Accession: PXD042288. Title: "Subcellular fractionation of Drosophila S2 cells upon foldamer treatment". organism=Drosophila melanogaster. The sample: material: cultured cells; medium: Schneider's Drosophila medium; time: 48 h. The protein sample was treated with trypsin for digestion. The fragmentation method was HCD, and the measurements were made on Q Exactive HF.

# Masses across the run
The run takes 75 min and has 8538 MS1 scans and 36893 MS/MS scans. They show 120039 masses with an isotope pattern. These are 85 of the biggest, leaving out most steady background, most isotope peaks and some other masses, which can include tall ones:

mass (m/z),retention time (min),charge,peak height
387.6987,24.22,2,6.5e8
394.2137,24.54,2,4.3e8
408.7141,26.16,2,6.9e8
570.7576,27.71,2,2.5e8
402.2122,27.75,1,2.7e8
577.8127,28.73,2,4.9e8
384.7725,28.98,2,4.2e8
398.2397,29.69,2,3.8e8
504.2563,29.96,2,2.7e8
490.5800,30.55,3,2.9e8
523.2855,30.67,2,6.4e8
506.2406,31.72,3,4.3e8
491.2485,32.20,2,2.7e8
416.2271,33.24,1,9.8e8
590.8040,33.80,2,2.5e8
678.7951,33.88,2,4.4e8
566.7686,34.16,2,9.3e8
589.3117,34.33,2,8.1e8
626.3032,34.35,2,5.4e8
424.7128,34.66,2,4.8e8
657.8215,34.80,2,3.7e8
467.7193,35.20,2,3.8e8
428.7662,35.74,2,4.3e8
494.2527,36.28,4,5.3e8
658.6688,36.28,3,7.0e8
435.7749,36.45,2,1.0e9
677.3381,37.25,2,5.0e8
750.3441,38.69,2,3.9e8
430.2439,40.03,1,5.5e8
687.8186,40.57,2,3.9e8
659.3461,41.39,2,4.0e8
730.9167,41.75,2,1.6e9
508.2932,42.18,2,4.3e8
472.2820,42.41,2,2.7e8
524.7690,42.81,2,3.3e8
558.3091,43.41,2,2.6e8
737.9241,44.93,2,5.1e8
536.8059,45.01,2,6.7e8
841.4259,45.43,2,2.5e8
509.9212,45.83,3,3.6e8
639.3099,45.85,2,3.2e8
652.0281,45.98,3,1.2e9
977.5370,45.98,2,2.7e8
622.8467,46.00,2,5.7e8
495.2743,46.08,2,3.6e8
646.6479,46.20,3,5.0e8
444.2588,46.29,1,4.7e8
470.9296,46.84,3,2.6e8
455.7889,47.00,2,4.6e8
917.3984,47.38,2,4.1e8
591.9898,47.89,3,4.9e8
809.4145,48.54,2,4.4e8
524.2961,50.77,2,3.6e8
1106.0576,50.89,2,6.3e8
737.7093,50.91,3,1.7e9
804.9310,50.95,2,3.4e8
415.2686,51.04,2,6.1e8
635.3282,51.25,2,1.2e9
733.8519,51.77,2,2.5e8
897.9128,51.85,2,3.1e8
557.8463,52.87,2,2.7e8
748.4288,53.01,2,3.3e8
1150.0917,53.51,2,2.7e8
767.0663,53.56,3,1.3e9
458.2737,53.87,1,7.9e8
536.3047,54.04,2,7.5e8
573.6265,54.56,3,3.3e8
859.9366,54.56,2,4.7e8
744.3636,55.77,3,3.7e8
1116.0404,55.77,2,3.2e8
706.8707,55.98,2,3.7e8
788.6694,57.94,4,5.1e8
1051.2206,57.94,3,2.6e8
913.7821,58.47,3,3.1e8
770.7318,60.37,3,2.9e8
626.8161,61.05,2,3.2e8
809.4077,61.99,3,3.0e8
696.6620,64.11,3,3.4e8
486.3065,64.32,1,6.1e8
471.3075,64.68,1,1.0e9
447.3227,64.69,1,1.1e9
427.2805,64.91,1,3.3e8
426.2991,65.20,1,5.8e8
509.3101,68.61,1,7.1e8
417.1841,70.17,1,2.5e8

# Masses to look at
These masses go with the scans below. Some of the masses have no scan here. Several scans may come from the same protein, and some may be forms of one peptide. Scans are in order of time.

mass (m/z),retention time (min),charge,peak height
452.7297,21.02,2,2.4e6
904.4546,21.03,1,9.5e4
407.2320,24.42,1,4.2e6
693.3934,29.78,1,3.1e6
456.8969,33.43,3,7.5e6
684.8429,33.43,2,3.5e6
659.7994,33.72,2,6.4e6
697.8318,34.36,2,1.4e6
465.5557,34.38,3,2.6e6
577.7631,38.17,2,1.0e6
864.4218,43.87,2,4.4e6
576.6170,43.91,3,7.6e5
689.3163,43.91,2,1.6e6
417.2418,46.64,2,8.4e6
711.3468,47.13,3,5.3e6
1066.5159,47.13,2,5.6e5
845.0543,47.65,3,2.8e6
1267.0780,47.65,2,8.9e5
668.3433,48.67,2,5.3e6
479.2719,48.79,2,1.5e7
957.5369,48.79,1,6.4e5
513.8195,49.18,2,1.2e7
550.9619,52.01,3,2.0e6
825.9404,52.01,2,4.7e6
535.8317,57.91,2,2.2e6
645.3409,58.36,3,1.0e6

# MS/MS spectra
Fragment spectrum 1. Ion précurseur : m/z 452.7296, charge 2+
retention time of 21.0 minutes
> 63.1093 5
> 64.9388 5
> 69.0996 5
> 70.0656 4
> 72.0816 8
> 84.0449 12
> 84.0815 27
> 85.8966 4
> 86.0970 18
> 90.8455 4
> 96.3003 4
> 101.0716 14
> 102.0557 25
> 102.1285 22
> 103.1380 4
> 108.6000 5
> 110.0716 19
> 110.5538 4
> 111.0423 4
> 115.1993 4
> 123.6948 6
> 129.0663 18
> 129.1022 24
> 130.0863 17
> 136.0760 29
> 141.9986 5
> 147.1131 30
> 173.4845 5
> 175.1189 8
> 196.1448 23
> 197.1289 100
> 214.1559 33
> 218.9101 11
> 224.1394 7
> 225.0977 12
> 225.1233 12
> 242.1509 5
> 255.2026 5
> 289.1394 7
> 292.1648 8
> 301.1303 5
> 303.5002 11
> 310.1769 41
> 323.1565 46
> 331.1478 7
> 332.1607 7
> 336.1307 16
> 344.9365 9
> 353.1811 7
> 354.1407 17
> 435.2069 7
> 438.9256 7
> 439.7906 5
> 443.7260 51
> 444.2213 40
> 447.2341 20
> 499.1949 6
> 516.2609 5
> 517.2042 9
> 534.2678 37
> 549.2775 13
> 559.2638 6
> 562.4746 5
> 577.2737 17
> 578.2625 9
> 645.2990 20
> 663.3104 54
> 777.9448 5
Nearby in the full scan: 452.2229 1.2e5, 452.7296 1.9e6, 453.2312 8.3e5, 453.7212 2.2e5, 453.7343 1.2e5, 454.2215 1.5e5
What it could be:
1. QIESHYK, confident, 99%
Marked peaks: y(5) = 663.3104, p-H2O^2 = 443.7260, y(5)-H2O^2 = 323.1565, y(2) = 310.1769, p-NH3^2 = 444.2213, y(4) = 534.2678, a(2) = 214.1559, y(1) = 147.1131, imm. Y = 136.0760, imm. K-NH3 = 84.0815, imm. E = 102.0557, y(1)-H2O = 129.1022, y(3) = 447.2341, y(5)-H2O = 645.2990, imm. H = 110.0716, imm. L/I = 86.0970, b(5)-H2O = 577.2737, y(1)-NH3 = 130.0863, internal ESH = 354.1407, internal ESH-H2O = 336.1307, a(1) = 101.0716, b(2)-NH3 = 225.1233, internal SH = 225.0977, imm. E-H2O = 84.0449, internal ESHY = 517.2042, b(5)-NH3 = 578.2625, y(2)-H2O = 292.1648, b(3)-H2O = 353.1811, y(5)^2 = 332.1607, b(5)-H2O^2 = 289.1394, b(2)-H2O = 224.1394, internal HY = 301.1303, b(2) = 242.1509, y(4)-H2O = 516.2609

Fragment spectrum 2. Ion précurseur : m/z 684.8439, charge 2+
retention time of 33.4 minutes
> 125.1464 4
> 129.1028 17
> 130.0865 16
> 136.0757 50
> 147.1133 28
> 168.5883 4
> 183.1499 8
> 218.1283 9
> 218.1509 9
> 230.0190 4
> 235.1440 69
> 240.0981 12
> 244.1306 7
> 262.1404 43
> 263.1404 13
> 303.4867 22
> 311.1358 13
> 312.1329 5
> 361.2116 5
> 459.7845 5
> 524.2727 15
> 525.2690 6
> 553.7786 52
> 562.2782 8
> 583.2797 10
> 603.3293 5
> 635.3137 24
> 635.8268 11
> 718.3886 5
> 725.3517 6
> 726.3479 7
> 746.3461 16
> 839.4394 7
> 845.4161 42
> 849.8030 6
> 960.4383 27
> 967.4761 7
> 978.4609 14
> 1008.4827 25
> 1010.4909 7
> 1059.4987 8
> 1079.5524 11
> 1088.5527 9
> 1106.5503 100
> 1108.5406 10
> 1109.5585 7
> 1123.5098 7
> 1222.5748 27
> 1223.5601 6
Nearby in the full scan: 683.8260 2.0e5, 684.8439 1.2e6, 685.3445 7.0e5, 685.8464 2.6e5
What it could be:
1. VYPDRVDYVDK, confident, 99%
Marked peaks: y(9) = 1106.5503, a(2) = 235.1440, y(9)^2 = 553.7786, imm. Y = 136.0757, y(2) = 262.1404, b(7) = 845.4161, y(1) = 147.1133, b(10) = 1222.5748, b(8) = 1008.4827, y(10)^2 = 635.3137, y(1)-H2O = 129.1028, internal PDRVDY = 746.3461, y(1)-NH3 = 130.0865, y(4) = 524.2727, b(2) = 263.1404, y(2)-H2O = 244.1306, y(3) = 361.2116

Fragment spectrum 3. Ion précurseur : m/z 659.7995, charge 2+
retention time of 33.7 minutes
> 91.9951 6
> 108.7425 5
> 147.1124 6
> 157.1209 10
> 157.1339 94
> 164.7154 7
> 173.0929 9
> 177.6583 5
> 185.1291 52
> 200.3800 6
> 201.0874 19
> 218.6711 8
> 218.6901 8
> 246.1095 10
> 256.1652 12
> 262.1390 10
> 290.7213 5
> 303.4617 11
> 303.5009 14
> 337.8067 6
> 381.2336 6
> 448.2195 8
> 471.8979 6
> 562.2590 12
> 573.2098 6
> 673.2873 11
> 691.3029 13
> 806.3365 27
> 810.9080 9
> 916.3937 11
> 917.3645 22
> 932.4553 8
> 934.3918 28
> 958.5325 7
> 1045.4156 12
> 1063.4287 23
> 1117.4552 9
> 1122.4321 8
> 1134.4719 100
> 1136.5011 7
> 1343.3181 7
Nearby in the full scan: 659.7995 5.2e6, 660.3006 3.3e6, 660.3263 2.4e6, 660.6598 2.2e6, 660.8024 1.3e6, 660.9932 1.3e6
What it could be:
1. AIAEQDENWDK, confident, 99%
Marked peaks: y(9) = 1134.4719, a(2) = 157.1339, b(2) = 185.1291, y(7) = 934.3918, y(6) = 806.3365, y(8) = 1063.4287, y(7)-NH3 = 917.3645, internal AE = 201.0874, y(5) = 691.3029, b(3) = 256.1652, y(4) = 562.2590, y(8)-H2O = 1045.4156, y(5)-H2O = 673.2873, y(2) = 262.1390, internal AE-CO = 173.0929, y(9)-NH3 = 1117.4552, y(3) = 448.2195, y(1) = 147.1124

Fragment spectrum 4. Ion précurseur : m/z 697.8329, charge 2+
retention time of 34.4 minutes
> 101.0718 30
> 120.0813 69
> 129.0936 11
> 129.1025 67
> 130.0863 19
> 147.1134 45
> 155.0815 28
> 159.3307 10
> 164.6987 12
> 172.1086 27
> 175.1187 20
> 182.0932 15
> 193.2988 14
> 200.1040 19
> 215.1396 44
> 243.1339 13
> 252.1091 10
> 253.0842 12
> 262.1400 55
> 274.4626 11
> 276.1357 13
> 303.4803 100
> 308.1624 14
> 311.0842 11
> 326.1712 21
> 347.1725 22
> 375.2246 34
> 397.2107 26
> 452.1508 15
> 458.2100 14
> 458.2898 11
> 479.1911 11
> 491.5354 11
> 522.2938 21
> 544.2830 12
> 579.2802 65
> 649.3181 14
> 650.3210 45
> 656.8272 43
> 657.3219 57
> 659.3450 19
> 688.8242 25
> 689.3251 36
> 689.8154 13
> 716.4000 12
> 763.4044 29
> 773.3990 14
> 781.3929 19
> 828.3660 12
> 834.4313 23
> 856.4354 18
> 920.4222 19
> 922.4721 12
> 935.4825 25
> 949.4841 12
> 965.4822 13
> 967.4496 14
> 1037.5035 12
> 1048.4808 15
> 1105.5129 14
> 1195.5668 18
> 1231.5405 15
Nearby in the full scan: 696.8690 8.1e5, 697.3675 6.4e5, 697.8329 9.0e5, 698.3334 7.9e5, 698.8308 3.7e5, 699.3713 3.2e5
What it could be:
1. QAFQM(ox)NHFLDK, confident, 99%
Marked peaks: imm. F = 120.0813, y(1)-H2O = 129.1025, y(2) = 262.1400, y(1) = 147.1134, p-NH3^2 = 689.3251, y(3) = 375.2246, a(1) = 101.0718, a(2) = 172.1086, p-H2O^2 = 688.8242, b(3) = 347.1725, y(4) = 522.2938, b(2) = 200.1040, y(1)-NH3 = 130.0863, y(5) = 659.3450, y(7) = 920.4222, y(7)-CH4SO = 856.4354, y(9) = 1195.5668, b(10)-NH3 = 1231.5405, y(8) = 1048.4808, b(2)-H2O = 182.0932, y(6) = 773.3990, b(4)-NH3 = 458.2100

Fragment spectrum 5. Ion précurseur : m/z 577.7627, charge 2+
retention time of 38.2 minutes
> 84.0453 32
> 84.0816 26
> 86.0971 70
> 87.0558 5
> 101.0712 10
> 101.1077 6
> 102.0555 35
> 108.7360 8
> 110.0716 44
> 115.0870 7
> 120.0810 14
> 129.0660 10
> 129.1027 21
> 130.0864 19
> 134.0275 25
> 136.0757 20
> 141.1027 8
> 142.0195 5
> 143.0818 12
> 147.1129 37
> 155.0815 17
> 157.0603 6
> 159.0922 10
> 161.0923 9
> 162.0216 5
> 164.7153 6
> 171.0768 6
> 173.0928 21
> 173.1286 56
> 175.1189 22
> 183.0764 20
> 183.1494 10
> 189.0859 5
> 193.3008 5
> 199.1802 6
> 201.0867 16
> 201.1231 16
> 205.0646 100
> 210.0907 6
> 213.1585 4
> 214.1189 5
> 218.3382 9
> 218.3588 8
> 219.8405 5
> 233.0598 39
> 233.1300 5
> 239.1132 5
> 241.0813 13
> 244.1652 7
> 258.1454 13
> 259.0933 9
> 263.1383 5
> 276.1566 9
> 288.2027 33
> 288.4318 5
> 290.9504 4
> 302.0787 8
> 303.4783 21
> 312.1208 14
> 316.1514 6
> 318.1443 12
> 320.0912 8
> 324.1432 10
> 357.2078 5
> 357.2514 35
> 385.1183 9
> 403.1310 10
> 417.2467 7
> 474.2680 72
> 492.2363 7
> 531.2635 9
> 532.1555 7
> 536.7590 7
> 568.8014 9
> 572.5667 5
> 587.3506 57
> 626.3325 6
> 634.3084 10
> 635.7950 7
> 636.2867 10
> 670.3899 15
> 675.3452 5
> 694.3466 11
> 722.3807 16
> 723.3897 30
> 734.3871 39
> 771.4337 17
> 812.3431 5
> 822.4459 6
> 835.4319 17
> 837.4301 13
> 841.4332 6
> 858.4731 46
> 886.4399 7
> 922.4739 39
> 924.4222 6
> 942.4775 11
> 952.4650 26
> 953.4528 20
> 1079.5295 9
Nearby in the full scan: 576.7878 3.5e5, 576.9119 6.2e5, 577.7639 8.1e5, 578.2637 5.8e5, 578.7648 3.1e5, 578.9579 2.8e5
What it could be:
1. C[+58.0055]ASTM[+15.9949]LGELR, fairly confident, 90%
Marked peaks: a(2) = 205.0646, y(4) = 474.2680, imm. L/I = 86.0971, y(5) = 587.3506, y(8)-CH4SO = 858.4731, y(8) = 922.4739, b(2) = 233.0598, y(6) = 734.3871, imm. E = 102.0555, y(2) = 288.2027, imm. E-H2O = 84.0453, a(1) = 134.0275, y(1) = 175.1189, y(7) = 835.4319, y(7)-CH4SO = 771.4337, y(6)-CH4SO = 670.3899, b(4)-H2O = 403.1310, b(3)-H2O = 302.0787, b(3) = 320.0912, y(3) = 417.2467

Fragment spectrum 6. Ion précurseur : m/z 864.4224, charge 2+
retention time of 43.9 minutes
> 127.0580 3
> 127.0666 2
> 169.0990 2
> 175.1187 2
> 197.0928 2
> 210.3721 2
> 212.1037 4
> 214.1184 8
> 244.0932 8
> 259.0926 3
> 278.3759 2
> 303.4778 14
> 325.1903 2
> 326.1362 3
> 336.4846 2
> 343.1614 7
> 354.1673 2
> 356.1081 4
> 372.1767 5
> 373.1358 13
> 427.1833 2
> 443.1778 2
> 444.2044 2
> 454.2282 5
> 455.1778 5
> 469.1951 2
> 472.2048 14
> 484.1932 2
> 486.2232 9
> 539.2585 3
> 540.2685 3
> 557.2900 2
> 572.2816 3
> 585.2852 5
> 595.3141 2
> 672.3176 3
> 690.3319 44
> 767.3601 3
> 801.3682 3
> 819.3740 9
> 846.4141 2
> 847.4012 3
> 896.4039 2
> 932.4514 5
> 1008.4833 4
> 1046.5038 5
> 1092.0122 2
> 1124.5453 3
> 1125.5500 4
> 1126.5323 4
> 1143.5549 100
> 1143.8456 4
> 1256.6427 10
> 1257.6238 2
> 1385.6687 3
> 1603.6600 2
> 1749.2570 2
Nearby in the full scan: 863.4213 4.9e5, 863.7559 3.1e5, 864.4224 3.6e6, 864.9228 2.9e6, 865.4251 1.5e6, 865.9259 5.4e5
What it could be:
1. VNEELPNLEPSEETK, confident, 99%
Marked peaks: y(10) = 1143.5549, y(6) = 690.3319, b(4) = 472.2048, internal NEE = 373.1358, y(11) = 1256.6427, y(7) = 819.3740, internal NEEL = 486.2232, internal NE = 244.0932, b(2) = 214.1184, b(3) = 343.1614, y(8) = 932.4514, y(9) = 1046.5038, b(4)-NH3 = 455.1778, internal EEL = 372.1767, b(5) = 585.2852, internal ELPN = 454.2282, y(10)-H2O = 1125.5500, y(10)-NH3 = 1126.5323, internal PN = 212.1037, y(7)-H2O = 801.3682, y(10)^2 = 572.2816, b(3)-NH3 = 326.1362, y(6)-H2O = 672.3176, y(12) = 1385.6687, internal EE = 259.0926, a(5) = 557.2900, internal EEL-H2O = 354.1673, internal LPN = 325.1903, internal EPSE = 443.1778, b(2)-NH3 = 197.0928

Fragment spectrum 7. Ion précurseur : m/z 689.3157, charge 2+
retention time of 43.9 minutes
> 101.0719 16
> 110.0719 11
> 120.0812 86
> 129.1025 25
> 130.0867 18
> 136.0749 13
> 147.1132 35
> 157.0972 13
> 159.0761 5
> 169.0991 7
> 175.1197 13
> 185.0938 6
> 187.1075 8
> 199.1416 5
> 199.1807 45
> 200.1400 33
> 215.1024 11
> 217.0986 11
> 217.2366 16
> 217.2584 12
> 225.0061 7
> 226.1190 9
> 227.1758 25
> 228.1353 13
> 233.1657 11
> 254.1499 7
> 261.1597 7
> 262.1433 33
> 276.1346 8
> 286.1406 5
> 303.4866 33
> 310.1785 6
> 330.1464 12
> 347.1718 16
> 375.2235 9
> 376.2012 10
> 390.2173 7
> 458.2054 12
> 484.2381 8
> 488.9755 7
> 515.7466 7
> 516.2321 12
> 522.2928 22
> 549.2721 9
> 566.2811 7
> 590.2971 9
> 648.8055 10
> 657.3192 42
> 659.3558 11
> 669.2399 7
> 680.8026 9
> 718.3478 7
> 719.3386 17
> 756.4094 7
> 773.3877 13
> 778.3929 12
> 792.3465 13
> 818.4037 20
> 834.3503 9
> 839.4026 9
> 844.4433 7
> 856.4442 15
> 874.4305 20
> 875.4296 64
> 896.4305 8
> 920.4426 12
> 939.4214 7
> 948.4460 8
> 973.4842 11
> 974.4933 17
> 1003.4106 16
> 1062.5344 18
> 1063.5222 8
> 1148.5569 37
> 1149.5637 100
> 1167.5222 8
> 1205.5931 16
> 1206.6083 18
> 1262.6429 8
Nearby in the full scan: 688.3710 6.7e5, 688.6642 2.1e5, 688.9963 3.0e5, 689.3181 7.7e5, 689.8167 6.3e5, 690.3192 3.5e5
Relative to scan 4, the neutral mass is about 17.03 Da lighter. The peaks in common include scan 4's y(1), y(2), y(3), y(4), y(5), y(6) and y(7). Shifted by that mass: that scan's b(3) to 330.1464.
What it could be:
1. (pyro)-QAFQM(ox)NHFLDK, confident, 99%
Marked peaks: imm. F = 120.0812, p-CH4SO^2 = 657.3192, y(1) = 147.1132, y(2) = 262.1433, y(1)-H2O = 129.1025, y(4) = 522.2928, y(1)-NH3 = 130.0867, imm. Q = 101.0719, b(8) = 1003.4106, internal AFQ = 347.1718, b(7)-CH4SO = 792.3465, y(6) = 773.3877, b(4) = 458.2054, b(3) = 330.1464, y(7) = 920.4426, y(8)-NH3^2 = 516.2321, imm. H = 110.0719, y(5) = 659.3558, p-NH3^2 = 680.8026, y(3) = 375.2235, b(10)-CH4SO = 1167.5222, y(8)-H2O^2 = 515.7466

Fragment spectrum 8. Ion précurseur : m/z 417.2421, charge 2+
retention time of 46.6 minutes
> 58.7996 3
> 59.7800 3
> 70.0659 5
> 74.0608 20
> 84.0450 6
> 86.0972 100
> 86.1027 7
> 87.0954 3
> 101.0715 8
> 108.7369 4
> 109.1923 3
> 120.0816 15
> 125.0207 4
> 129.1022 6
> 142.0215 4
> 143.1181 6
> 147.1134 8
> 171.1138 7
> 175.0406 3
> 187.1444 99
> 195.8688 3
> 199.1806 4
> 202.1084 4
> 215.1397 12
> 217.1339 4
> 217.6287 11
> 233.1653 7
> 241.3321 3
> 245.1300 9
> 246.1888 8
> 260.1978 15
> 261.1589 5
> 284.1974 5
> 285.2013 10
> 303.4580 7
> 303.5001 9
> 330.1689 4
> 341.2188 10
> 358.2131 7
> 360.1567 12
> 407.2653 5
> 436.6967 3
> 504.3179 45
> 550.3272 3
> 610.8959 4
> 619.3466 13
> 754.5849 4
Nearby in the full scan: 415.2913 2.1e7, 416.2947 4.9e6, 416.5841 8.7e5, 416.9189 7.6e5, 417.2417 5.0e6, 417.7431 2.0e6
What it could be:
1. TLDPFLK, confident, 99%
Marked peaks: imm. L/I = 86.0972, a(2) = 187.1444, y(4) = 504.3179, a(1) = 74.0608, imm. F = 120.0816, y(2) = 260.1978, y(5) = 619.3466, internal DPF = 360.1567, b(2) = 215.1397, internal PF = 245.1300, y(1) = 147.1134, internal FL-CO = 233.1653, internal PFL = 358.2131, y(1)-H2O = 129.1022, y(3) = 407.2653, internal FL = 261.1589, imm. P = 70.0659, internal PF-CO = 217.1339, b(3) = 330.1689

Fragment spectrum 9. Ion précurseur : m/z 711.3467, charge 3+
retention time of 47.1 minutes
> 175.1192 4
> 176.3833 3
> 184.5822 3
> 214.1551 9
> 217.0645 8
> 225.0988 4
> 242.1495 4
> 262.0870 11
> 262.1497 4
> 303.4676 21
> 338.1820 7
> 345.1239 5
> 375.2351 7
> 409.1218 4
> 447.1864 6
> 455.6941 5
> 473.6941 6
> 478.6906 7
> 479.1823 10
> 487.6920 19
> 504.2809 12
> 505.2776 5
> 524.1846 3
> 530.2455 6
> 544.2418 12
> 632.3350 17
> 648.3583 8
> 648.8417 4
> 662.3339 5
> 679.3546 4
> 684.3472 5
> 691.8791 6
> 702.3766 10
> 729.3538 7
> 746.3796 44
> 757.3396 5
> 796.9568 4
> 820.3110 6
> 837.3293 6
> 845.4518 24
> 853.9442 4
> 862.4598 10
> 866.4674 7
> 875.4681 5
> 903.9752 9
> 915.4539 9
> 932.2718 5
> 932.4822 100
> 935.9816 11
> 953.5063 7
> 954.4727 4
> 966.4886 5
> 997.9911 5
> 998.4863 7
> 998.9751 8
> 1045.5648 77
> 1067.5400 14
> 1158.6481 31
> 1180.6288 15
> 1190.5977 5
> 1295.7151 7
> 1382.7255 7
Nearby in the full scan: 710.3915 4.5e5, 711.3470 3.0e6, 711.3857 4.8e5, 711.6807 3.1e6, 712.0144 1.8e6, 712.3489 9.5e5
What it could be:
1. M(ox)NM(ox)NNISHLLSVNQELSR, confident, 99%
Marked peaks: y(8) = 932.4822, y(9) = 1045.5648, y(6) = 746.3796, y(10) = 1158.6481, y(7) = 845.4518, b(8)^2 = 487.6920, y(5) = 632.3350, y(4) = 504.2809, b(9)^2 = 544.2418, b(2) = 262.0870, y(16)^2 = 935.9816, y(15)^2 = 862.4598, b(8)-NH3^2 = 479.1823, y(16)-CH4SO^2 = 903.9752, y(8)-NH3 = 915.4539, y(11)^2 = 648.3583, y(11) = 1295.7151, y(3) = 375.2351, b(8)-H2O^2 = 478.6906, internal ISH = 338.1820, y(12) = 1382.7255, y(6)-NH3 = 729.3538, b(7) = 837.3293, y(12)^2 = 691.8791, b(7)-NH3 = 820.3110, b(3)-CH4SO = 345.1239, y(17)^3 = 662.3339, b(3) = 409.1218, y(15)-NH3^2 = 853.9442, internal SH = 225.0988, y(1) = 175.1192, y(2) = 262.1497

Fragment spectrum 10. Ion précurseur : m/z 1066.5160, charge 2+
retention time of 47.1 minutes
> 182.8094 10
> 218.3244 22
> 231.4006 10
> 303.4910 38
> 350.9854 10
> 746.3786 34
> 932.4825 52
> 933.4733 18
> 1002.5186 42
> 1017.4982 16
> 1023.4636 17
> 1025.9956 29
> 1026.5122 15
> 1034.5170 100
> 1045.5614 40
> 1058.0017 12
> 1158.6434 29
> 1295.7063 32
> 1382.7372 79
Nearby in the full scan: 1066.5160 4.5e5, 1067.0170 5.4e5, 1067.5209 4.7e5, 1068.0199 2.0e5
The same neutral mass as scan 9, at another charge and at about the same time. The peaks in common include that scan's y(6), y(8), y(9), y(10), y(11) and y(12).
What it could be:
1. M(ox)NM(ox)NNISHLLSVNQELSR, fairly confident, 90%
Marked peaks: p-CH4SO^2 = 1034.5170, y(12) = 1382.7372, y(8) = 932.4825, y(9) = 1045.5614, y(6) = 746.3786, y(11) = 1295.7063, y(10) = 1158.6434, b(9)-CH4SO = 1023.4636, p-NH3^2 = 1058.0017

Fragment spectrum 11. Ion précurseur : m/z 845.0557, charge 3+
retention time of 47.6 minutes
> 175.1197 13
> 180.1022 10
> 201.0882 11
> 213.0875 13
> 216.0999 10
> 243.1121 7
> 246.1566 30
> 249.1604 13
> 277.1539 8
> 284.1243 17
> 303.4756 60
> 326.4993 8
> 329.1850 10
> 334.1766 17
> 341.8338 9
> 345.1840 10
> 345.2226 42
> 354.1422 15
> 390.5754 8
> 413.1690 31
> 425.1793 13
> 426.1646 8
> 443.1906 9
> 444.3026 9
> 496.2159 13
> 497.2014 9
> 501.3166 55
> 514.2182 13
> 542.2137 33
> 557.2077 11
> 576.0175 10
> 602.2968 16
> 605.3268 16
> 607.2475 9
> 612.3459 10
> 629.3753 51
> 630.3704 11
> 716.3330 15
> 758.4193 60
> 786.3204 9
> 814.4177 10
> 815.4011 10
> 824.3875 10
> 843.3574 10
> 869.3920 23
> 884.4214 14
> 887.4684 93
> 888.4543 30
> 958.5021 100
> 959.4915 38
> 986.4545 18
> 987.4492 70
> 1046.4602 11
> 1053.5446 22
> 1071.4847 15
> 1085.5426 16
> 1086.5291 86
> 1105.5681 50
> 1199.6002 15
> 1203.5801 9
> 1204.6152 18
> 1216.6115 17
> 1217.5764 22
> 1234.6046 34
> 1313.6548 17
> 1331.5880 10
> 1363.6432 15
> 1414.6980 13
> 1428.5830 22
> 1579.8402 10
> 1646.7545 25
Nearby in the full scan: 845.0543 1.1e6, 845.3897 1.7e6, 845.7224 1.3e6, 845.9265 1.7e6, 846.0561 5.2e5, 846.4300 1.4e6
What it could be:
1. ENGAAAGNTTPDAEEFAEEQGVVAR, confident, 99%
Marked peaks: y(9) = 958.5021, y(8) = 887.4684, y(7) = 758.4193, y(5) = 501.3166, y(6) = 629.3753, y(10) = 1105.5681, y(3) = 345.2226, y(11) = 1234.6046, internal PDAEE = 542.2137, internal PDAE = 413.1690, y(2) = 246.1566, y(15) = 1646.7545, b(10)-H2O = 869.3920, b(15) = 1428.5830, y(11)-NH3 = 1217.5764, y(11)-H2O = 1216.6115, internal PDA = 284.1243, y(12) = 1363.6432, b(4)-H2O = 354.1422, b(5)-H2O = 425.1793, b(6)-H2O = 496.2159, b(6) = 514.2182, internal PD = 213.0875, y(1) = 175.1197, internal AE = 201.0882, y(6)-NH3 = 612.3459, a(2) = 216.0999, b(6)-NH3 = 497.2014, b(5) = 443.1906, b(5)-NH3 = 426.1646, internal NGA = 243.1121

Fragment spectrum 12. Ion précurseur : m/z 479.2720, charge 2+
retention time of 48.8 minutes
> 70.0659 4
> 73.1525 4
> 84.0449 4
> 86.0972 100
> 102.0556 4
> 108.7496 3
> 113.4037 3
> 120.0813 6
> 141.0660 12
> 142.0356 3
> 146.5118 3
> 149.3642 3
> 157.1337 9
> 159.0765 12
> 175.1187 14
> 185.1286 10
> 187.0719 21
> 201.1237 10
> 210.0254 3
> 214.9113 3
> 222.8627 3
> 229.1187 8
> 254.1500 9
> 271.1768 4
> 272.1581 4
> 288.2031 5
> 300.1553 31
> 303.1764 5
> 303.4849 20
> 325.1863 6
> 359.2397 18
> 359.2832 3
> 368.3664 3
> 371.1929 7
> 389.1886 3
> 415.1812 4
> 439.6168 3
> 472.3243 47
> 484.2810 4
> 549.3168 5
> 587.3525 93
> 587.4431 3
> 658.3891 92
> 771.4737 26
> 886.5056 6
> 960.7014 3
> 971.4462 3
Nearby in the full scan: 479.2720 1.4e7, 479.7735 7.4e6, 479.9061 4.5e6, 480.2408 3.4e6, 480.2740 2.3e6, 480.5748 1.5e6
What it could be:
1. ADLADLALR, confident, 99%
Marked peaks: imm. L/I = 86.0972, y(5) = 587.3525, y(6) = 658.3891, y(4) = 472.3243, b(3) = 300.1553, y(7) = 771.4737, b(2) = 187.0719, y(3) = 359.2397, y(1) = 175.1187, a(2) = 159.0765, internal DL-CO = 201.1237, internal LA = 185.1286, internal LA-CO = 157.1337, internal DL = 229.1187, b(4) = 371.1929, y(8) = 886.5056, y(2) = 288.2031, y(2)-NH3 = 271.1768, internal DLAD = 415.1812, a(3) = 272.1581

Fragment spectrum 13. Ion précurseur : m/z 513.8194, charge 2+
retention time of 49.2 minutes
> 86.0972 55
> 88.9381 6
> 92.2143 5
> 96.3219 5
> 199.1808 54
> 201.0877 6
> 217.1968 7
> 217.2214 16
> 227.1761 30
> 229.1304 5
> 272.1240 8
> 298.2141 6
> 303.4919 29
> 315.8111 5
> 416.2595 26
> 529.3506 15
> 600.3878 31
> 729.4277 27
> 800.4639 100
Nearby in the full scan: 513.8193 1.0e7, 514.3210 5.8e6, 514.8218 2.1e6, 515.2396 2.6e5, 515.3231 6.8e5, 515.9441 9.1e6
What it could be:
1. LLAEAIGLAR, confident, 99%
Marked peaks: y(8) = 800.4639, imm. L/I = 86.0972, a(2) = 199.1808, y(6) = 600.3878, b(2) = 227.1761, y(7) = 729.4277, y(4) = 416.2595, y(5) = 529.3506, internal AEA = 272.1240, internal AE = 201.0877, b(3) = 298.2141, y(2)-NH3 = 229.1304

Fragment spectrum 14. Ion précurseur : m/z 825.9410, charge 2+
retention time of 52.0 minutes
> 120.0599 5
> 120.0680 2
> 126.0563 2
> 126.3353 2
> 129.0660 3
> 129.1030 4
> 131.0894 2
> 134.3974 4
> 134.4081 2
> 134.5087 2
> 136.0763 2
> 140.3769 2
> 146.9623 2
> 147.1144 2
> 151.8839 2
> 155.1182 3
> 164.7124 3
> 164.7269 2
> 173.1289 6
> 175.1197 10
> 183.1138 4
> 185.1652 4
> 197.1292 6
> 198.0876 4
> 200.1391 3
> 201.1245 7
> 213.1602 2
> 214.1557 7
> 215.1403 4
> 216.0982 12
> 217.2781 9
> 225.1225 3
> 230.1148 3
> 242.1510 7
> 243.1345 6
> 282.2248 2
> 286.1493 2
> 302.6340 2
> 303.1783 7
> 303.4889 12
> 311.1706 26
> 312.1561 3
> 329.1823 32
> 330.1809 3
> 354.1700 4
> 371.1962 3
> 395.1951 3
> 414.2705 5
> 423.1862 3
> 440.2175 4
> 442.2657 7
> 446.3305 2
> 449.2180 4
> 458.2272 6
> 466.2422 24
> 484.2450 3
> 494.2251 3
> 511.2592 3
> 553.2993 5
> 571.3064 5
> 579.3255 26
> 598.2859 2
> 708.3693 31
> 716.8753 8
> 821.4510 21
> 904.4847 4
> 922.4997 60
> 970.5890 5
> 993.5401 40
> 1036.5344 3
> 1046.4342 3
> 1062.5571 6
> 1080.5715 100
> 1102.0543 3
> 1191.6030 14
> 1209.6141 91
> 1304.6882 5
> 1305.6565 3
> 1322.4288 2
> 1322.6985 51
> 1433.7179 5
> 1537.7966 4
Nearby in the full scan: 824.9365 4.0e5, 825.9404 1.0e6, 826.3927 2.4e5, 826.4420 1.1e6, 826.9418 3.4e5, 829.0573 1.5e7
What it could be:
1. LSQLESATLEIYQR, confident, 99%
Marked peaks: y(9) = 1080.5715, y(10) = 1209.6141, y(7) = 922.4997, y(11) = 1322.6985, y(8) = 993.5401, b(3) = 329.1823, y(5) = 708.3693, b(3)-H2O = 311.1706, y(4) = 579.3255, y(3) = 466.2422, y(6) = 821.4510, y(10)-H2O = 1191.6030, internal SQ = 216.0982, y(1) = 175.1197, y(12)-H2O^2 = 716.8753, b(4) = 442.2657, internal QL = 242.1510, internal QL-CO = 214.1557, y(2) = 303.1783, b(2) = 201.1245, y(9)-H2O = 1062.5571, internal SQLE = 458.2272, internal LE = 243.1345, a(2) = 173.1289, internal TL-H2O = 197.1292, y(12)-NH3 = 1433.7179, y(11)-H2O = 1304.6882, a(4) = 414.2705, b(5)-H2O = 553.2993, b(5) = 571.3064, b(2)-H2O = 183.1138, y(7)-H2O = 904.4847, internal TL = 215.1403, internal SQ-H2O = 198.0876, y(3)-NH3 = 449.2180, y(13) = 1537.7966, internal LE-H2O = 225.1225, internal QLE = 371.1962, b(3)-NH3 = 312.1561, y(2)-NH3 = 286.1493, imm. Y = 136.0763

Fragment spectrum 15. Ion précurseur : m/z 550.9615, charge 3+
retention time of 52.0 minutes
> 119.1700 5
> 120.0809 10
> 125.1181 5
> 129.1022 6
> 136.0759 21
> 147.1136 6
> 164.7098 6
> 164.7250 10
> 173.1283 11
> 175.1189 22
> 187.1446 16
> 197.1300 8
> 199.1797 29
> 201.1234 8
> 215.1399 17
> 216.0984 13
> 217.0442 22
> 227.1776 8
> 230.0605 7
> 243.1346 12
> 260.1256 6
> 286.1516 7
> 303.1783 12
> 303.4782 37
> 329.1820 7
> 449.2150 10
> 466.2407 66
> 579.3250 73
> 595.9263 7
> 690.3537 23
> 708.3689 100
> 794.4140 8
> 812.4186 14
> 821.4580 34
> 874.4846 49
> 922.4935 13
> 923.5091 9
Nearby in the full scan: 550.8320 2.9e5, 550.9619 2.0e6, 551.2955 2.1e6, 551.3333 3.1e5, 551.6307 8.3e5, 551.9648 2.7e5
Same neutral mass as scan 14, at another charge and at about the same time. Shared peaks include scan 14's b(3), y(1), y(2), y(3), y(4), y(5), y(6) and y(7).
What it could be:
1. LSQLESATLEIYQR, confident, 99%
Marked peaks: y(5) = 708.3689, y(4) = 579.3250, y(3) = 466.2407, y(6) = 821.4580, y(5)-H2O = 690.3537, y(1) = 175.1189, imm. Y = 136.0759, internal TL = 215.1399, internal TL-CO = 187.1446, b(8)-H2O = 812.4186, internal SQ = 216.0984, y(7) = 922.4935, internal LE = 243.1346, y(2) = 303.1783, a(2) = 173.1283, y(3)-NH3 = 449.2150, b(2) = 201.1234, internal TL-H2O = 197.1300, b(3) = 329.1820, y(2)-NH3 = 286.1516, internal SAT = 260.1256

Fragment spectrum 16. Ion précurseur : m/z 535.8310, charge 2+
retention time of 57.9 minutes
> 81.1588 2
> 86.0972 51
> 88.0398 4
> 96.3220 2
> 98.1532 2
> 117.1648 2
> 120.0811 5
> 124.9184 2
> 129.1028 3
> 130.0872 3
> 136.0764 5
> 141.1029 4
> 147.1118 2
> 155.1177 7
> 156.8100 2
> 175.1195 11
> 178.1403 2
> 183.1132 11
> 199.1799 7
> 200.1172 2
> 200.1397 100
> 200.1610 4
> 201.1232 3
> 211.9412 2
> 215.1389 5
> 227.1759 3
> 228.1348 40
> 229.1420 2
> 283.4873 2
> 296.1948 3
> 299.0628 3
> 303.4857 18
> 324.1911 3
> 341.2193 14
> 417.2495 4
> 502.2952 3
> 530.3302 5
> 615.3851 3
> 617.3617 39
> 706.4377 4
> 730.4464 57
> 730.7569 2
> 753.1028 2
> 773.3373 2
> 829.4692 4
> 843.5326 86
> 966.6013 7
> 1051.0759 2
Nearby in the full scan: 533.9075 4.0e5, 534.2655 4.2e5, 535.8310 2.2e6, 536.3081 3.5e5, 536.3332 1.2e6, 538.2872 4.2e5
What it could be:
1. NIIISLIER, confident, 99%
Marked peaks: a(2) = 200.1397, y(7) = 843.5326, y(6) = 730.4464, imm. L/I = 86.0972, b(2) = 228.1348, y(5) = 617.3617, b(3) = 341.2193, internal IS-H2O = 183.1132, y(1) = 175.1195, internal II-CO = 199.1799, y(4) = 530.3302, y(3) = 417.2495, internal II = 227.1759, internal IS = 201.1232, b(3)-NH3 = 324.1911

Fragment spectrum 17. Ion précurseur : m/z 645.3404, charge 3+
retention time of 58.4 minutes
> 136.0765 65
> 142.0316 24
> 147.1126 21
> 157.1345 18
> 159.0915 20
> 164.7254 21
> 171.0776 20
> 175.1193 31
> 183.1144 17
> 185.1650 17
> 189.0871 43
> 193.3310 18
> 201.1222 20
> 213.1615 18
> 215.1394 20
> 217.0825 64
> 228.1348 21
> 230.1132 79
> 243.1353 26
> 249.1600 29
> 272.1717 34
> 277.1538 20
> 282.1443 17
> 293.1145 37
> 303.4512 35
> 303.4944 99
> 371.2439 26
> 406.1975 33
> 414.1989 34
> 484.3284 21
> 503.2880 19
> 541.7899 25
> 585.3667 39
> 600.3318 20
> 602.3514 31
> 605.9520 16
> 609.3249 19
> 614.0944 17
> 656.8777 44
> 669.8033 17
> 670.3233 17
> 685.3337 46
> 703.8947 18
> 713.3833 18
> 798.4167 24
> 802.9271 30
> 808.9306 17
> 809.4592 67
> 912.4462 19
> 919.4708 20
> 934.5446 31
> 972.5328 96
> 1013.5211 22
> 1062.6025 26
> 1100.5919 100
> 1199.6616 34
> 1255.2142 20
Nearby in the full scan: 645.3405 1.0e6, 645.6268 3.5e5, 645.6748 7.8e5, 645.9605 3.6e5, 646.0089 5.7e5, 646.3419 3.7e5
What it could be:
1. TDLYELVQYSHTIVPR, confident, 99%
Marked peaks: y(9) = 1100.5919, y(8) = 972.5328, y(7) = 809.4592, imm. Y = 136.0765, b(2) = 217.0825, y(11)^2 = 656.8777, a(2) = 189.0871, y(5) = 585.3667, internal YE = 293.1145, y(2) = 272.1717, y(10) = 1199.6616, internal LYE = 406.1975, y(1) = 175.1193, y(13)^2 = 802.9271, internal LY-CO = 249.1600, internal EL = 243.1353, y(3) = 371.2439, y(9)-H2O^2 = 541.7899, internal VQ = 228.1348, y(4) = 484.3284, internal LY = 277.1538, y(10)^2 = 600.3318, internal TI = 215.1394, internal LV = 213.1615, internal LV-CO = 185.1650

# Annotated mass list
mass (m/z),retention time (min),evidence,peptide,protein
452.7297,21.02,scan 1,QIESHYK,RE65032p (Q6AWP5)
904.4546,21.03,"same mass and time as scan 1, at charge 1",QIESHYK,RE65032p (Q6AWP5)
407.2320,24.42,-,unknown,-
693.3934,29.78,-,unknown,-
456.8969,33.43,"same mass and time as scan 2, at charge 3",VYPDRVDYVDK,RE65032p (Q6AWP5)
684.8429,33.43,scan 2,VYPDRVDYVDK,RE65032p (Q6AWP5)
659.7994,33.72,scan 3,AIAEQDENWDK,RE65032p (Q6AWP5)
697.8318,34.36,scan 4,QAFQM(ox)NHFLDK,RE65032p (Q6AWP5)
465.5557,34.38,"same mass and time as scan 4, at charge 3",QAFQM(ox)NHFLDK,RE65032p (Q6AWP5)
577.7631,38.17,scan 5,C[+58.0055]ASTM[+15.9949]LGELR,RE65032p (Q6AWP5)
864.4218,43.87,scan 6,VNEELPNLEPSEETK,RE65032p (Q6AWP5)
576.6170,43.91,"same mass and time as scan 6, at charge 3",VNEELPNLEPSEETK,RE65032p (Q6AWP5)
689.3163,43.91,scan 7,(pyro)-QAFQM(ox)NHFLDK,RE65032p (Q6AWP5)
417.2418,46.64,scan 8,TLDPFLK,RE65032p (Q6AWP5)
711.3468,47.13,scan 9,M(ox)NM(ox)NNISHLLSVNQELSR,RE65032p (Q6AWP5)
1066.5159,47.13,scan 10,M(ox)NM(ox)NNISHLLSVNQELSR,RE65032p (Q6AWP5)
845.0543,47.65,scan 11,ENGAAAGNTTPDAEEFAEEQGVVAR,RE65032p (Q6AWP5)
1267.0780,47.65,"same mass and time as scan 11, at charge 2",ENGAAAGNTTPDAEEFAEEQGVVAR,RE65032p (Q6AWP5)
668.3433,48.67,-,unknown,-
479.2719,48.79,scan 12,ADLADLALR,RE65032p (Q6AWP5)
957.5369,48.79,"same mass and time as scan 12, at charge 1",ADLADLALR,RE65032p (Q6AWP5)
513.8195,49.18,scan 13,LLAEAIGLAR,RE65032p (Q6AWP5)
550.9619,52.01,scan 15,LSQLESATLEIYQR,RE65032p (Q6AWP5)
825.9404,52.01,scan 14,LSQLESATLEIYQR,RE65032p (Q6AWP5)
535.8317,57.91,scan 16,NIIISLIER,RE65032p (Q6AWP5)
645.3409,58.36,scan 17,TDLYELVQYSHTIVPR,RE65032p (Q6AWP5)

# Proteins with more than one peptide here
- Scans 1, 2, 3, 4, 5, 6, 7, 8, 9, 10, 11, 12, 13, 14, 15, 16 and 17: 14 peptides of RE65032p (Q6AWP5). These scans cover residues 51-60, 62-72, 81-90, 125-140, 259-272, 310-316, 329-337, 400-410, 422-439, 515-539, 591-601, 620-628 and 793-814 of its 841 residues.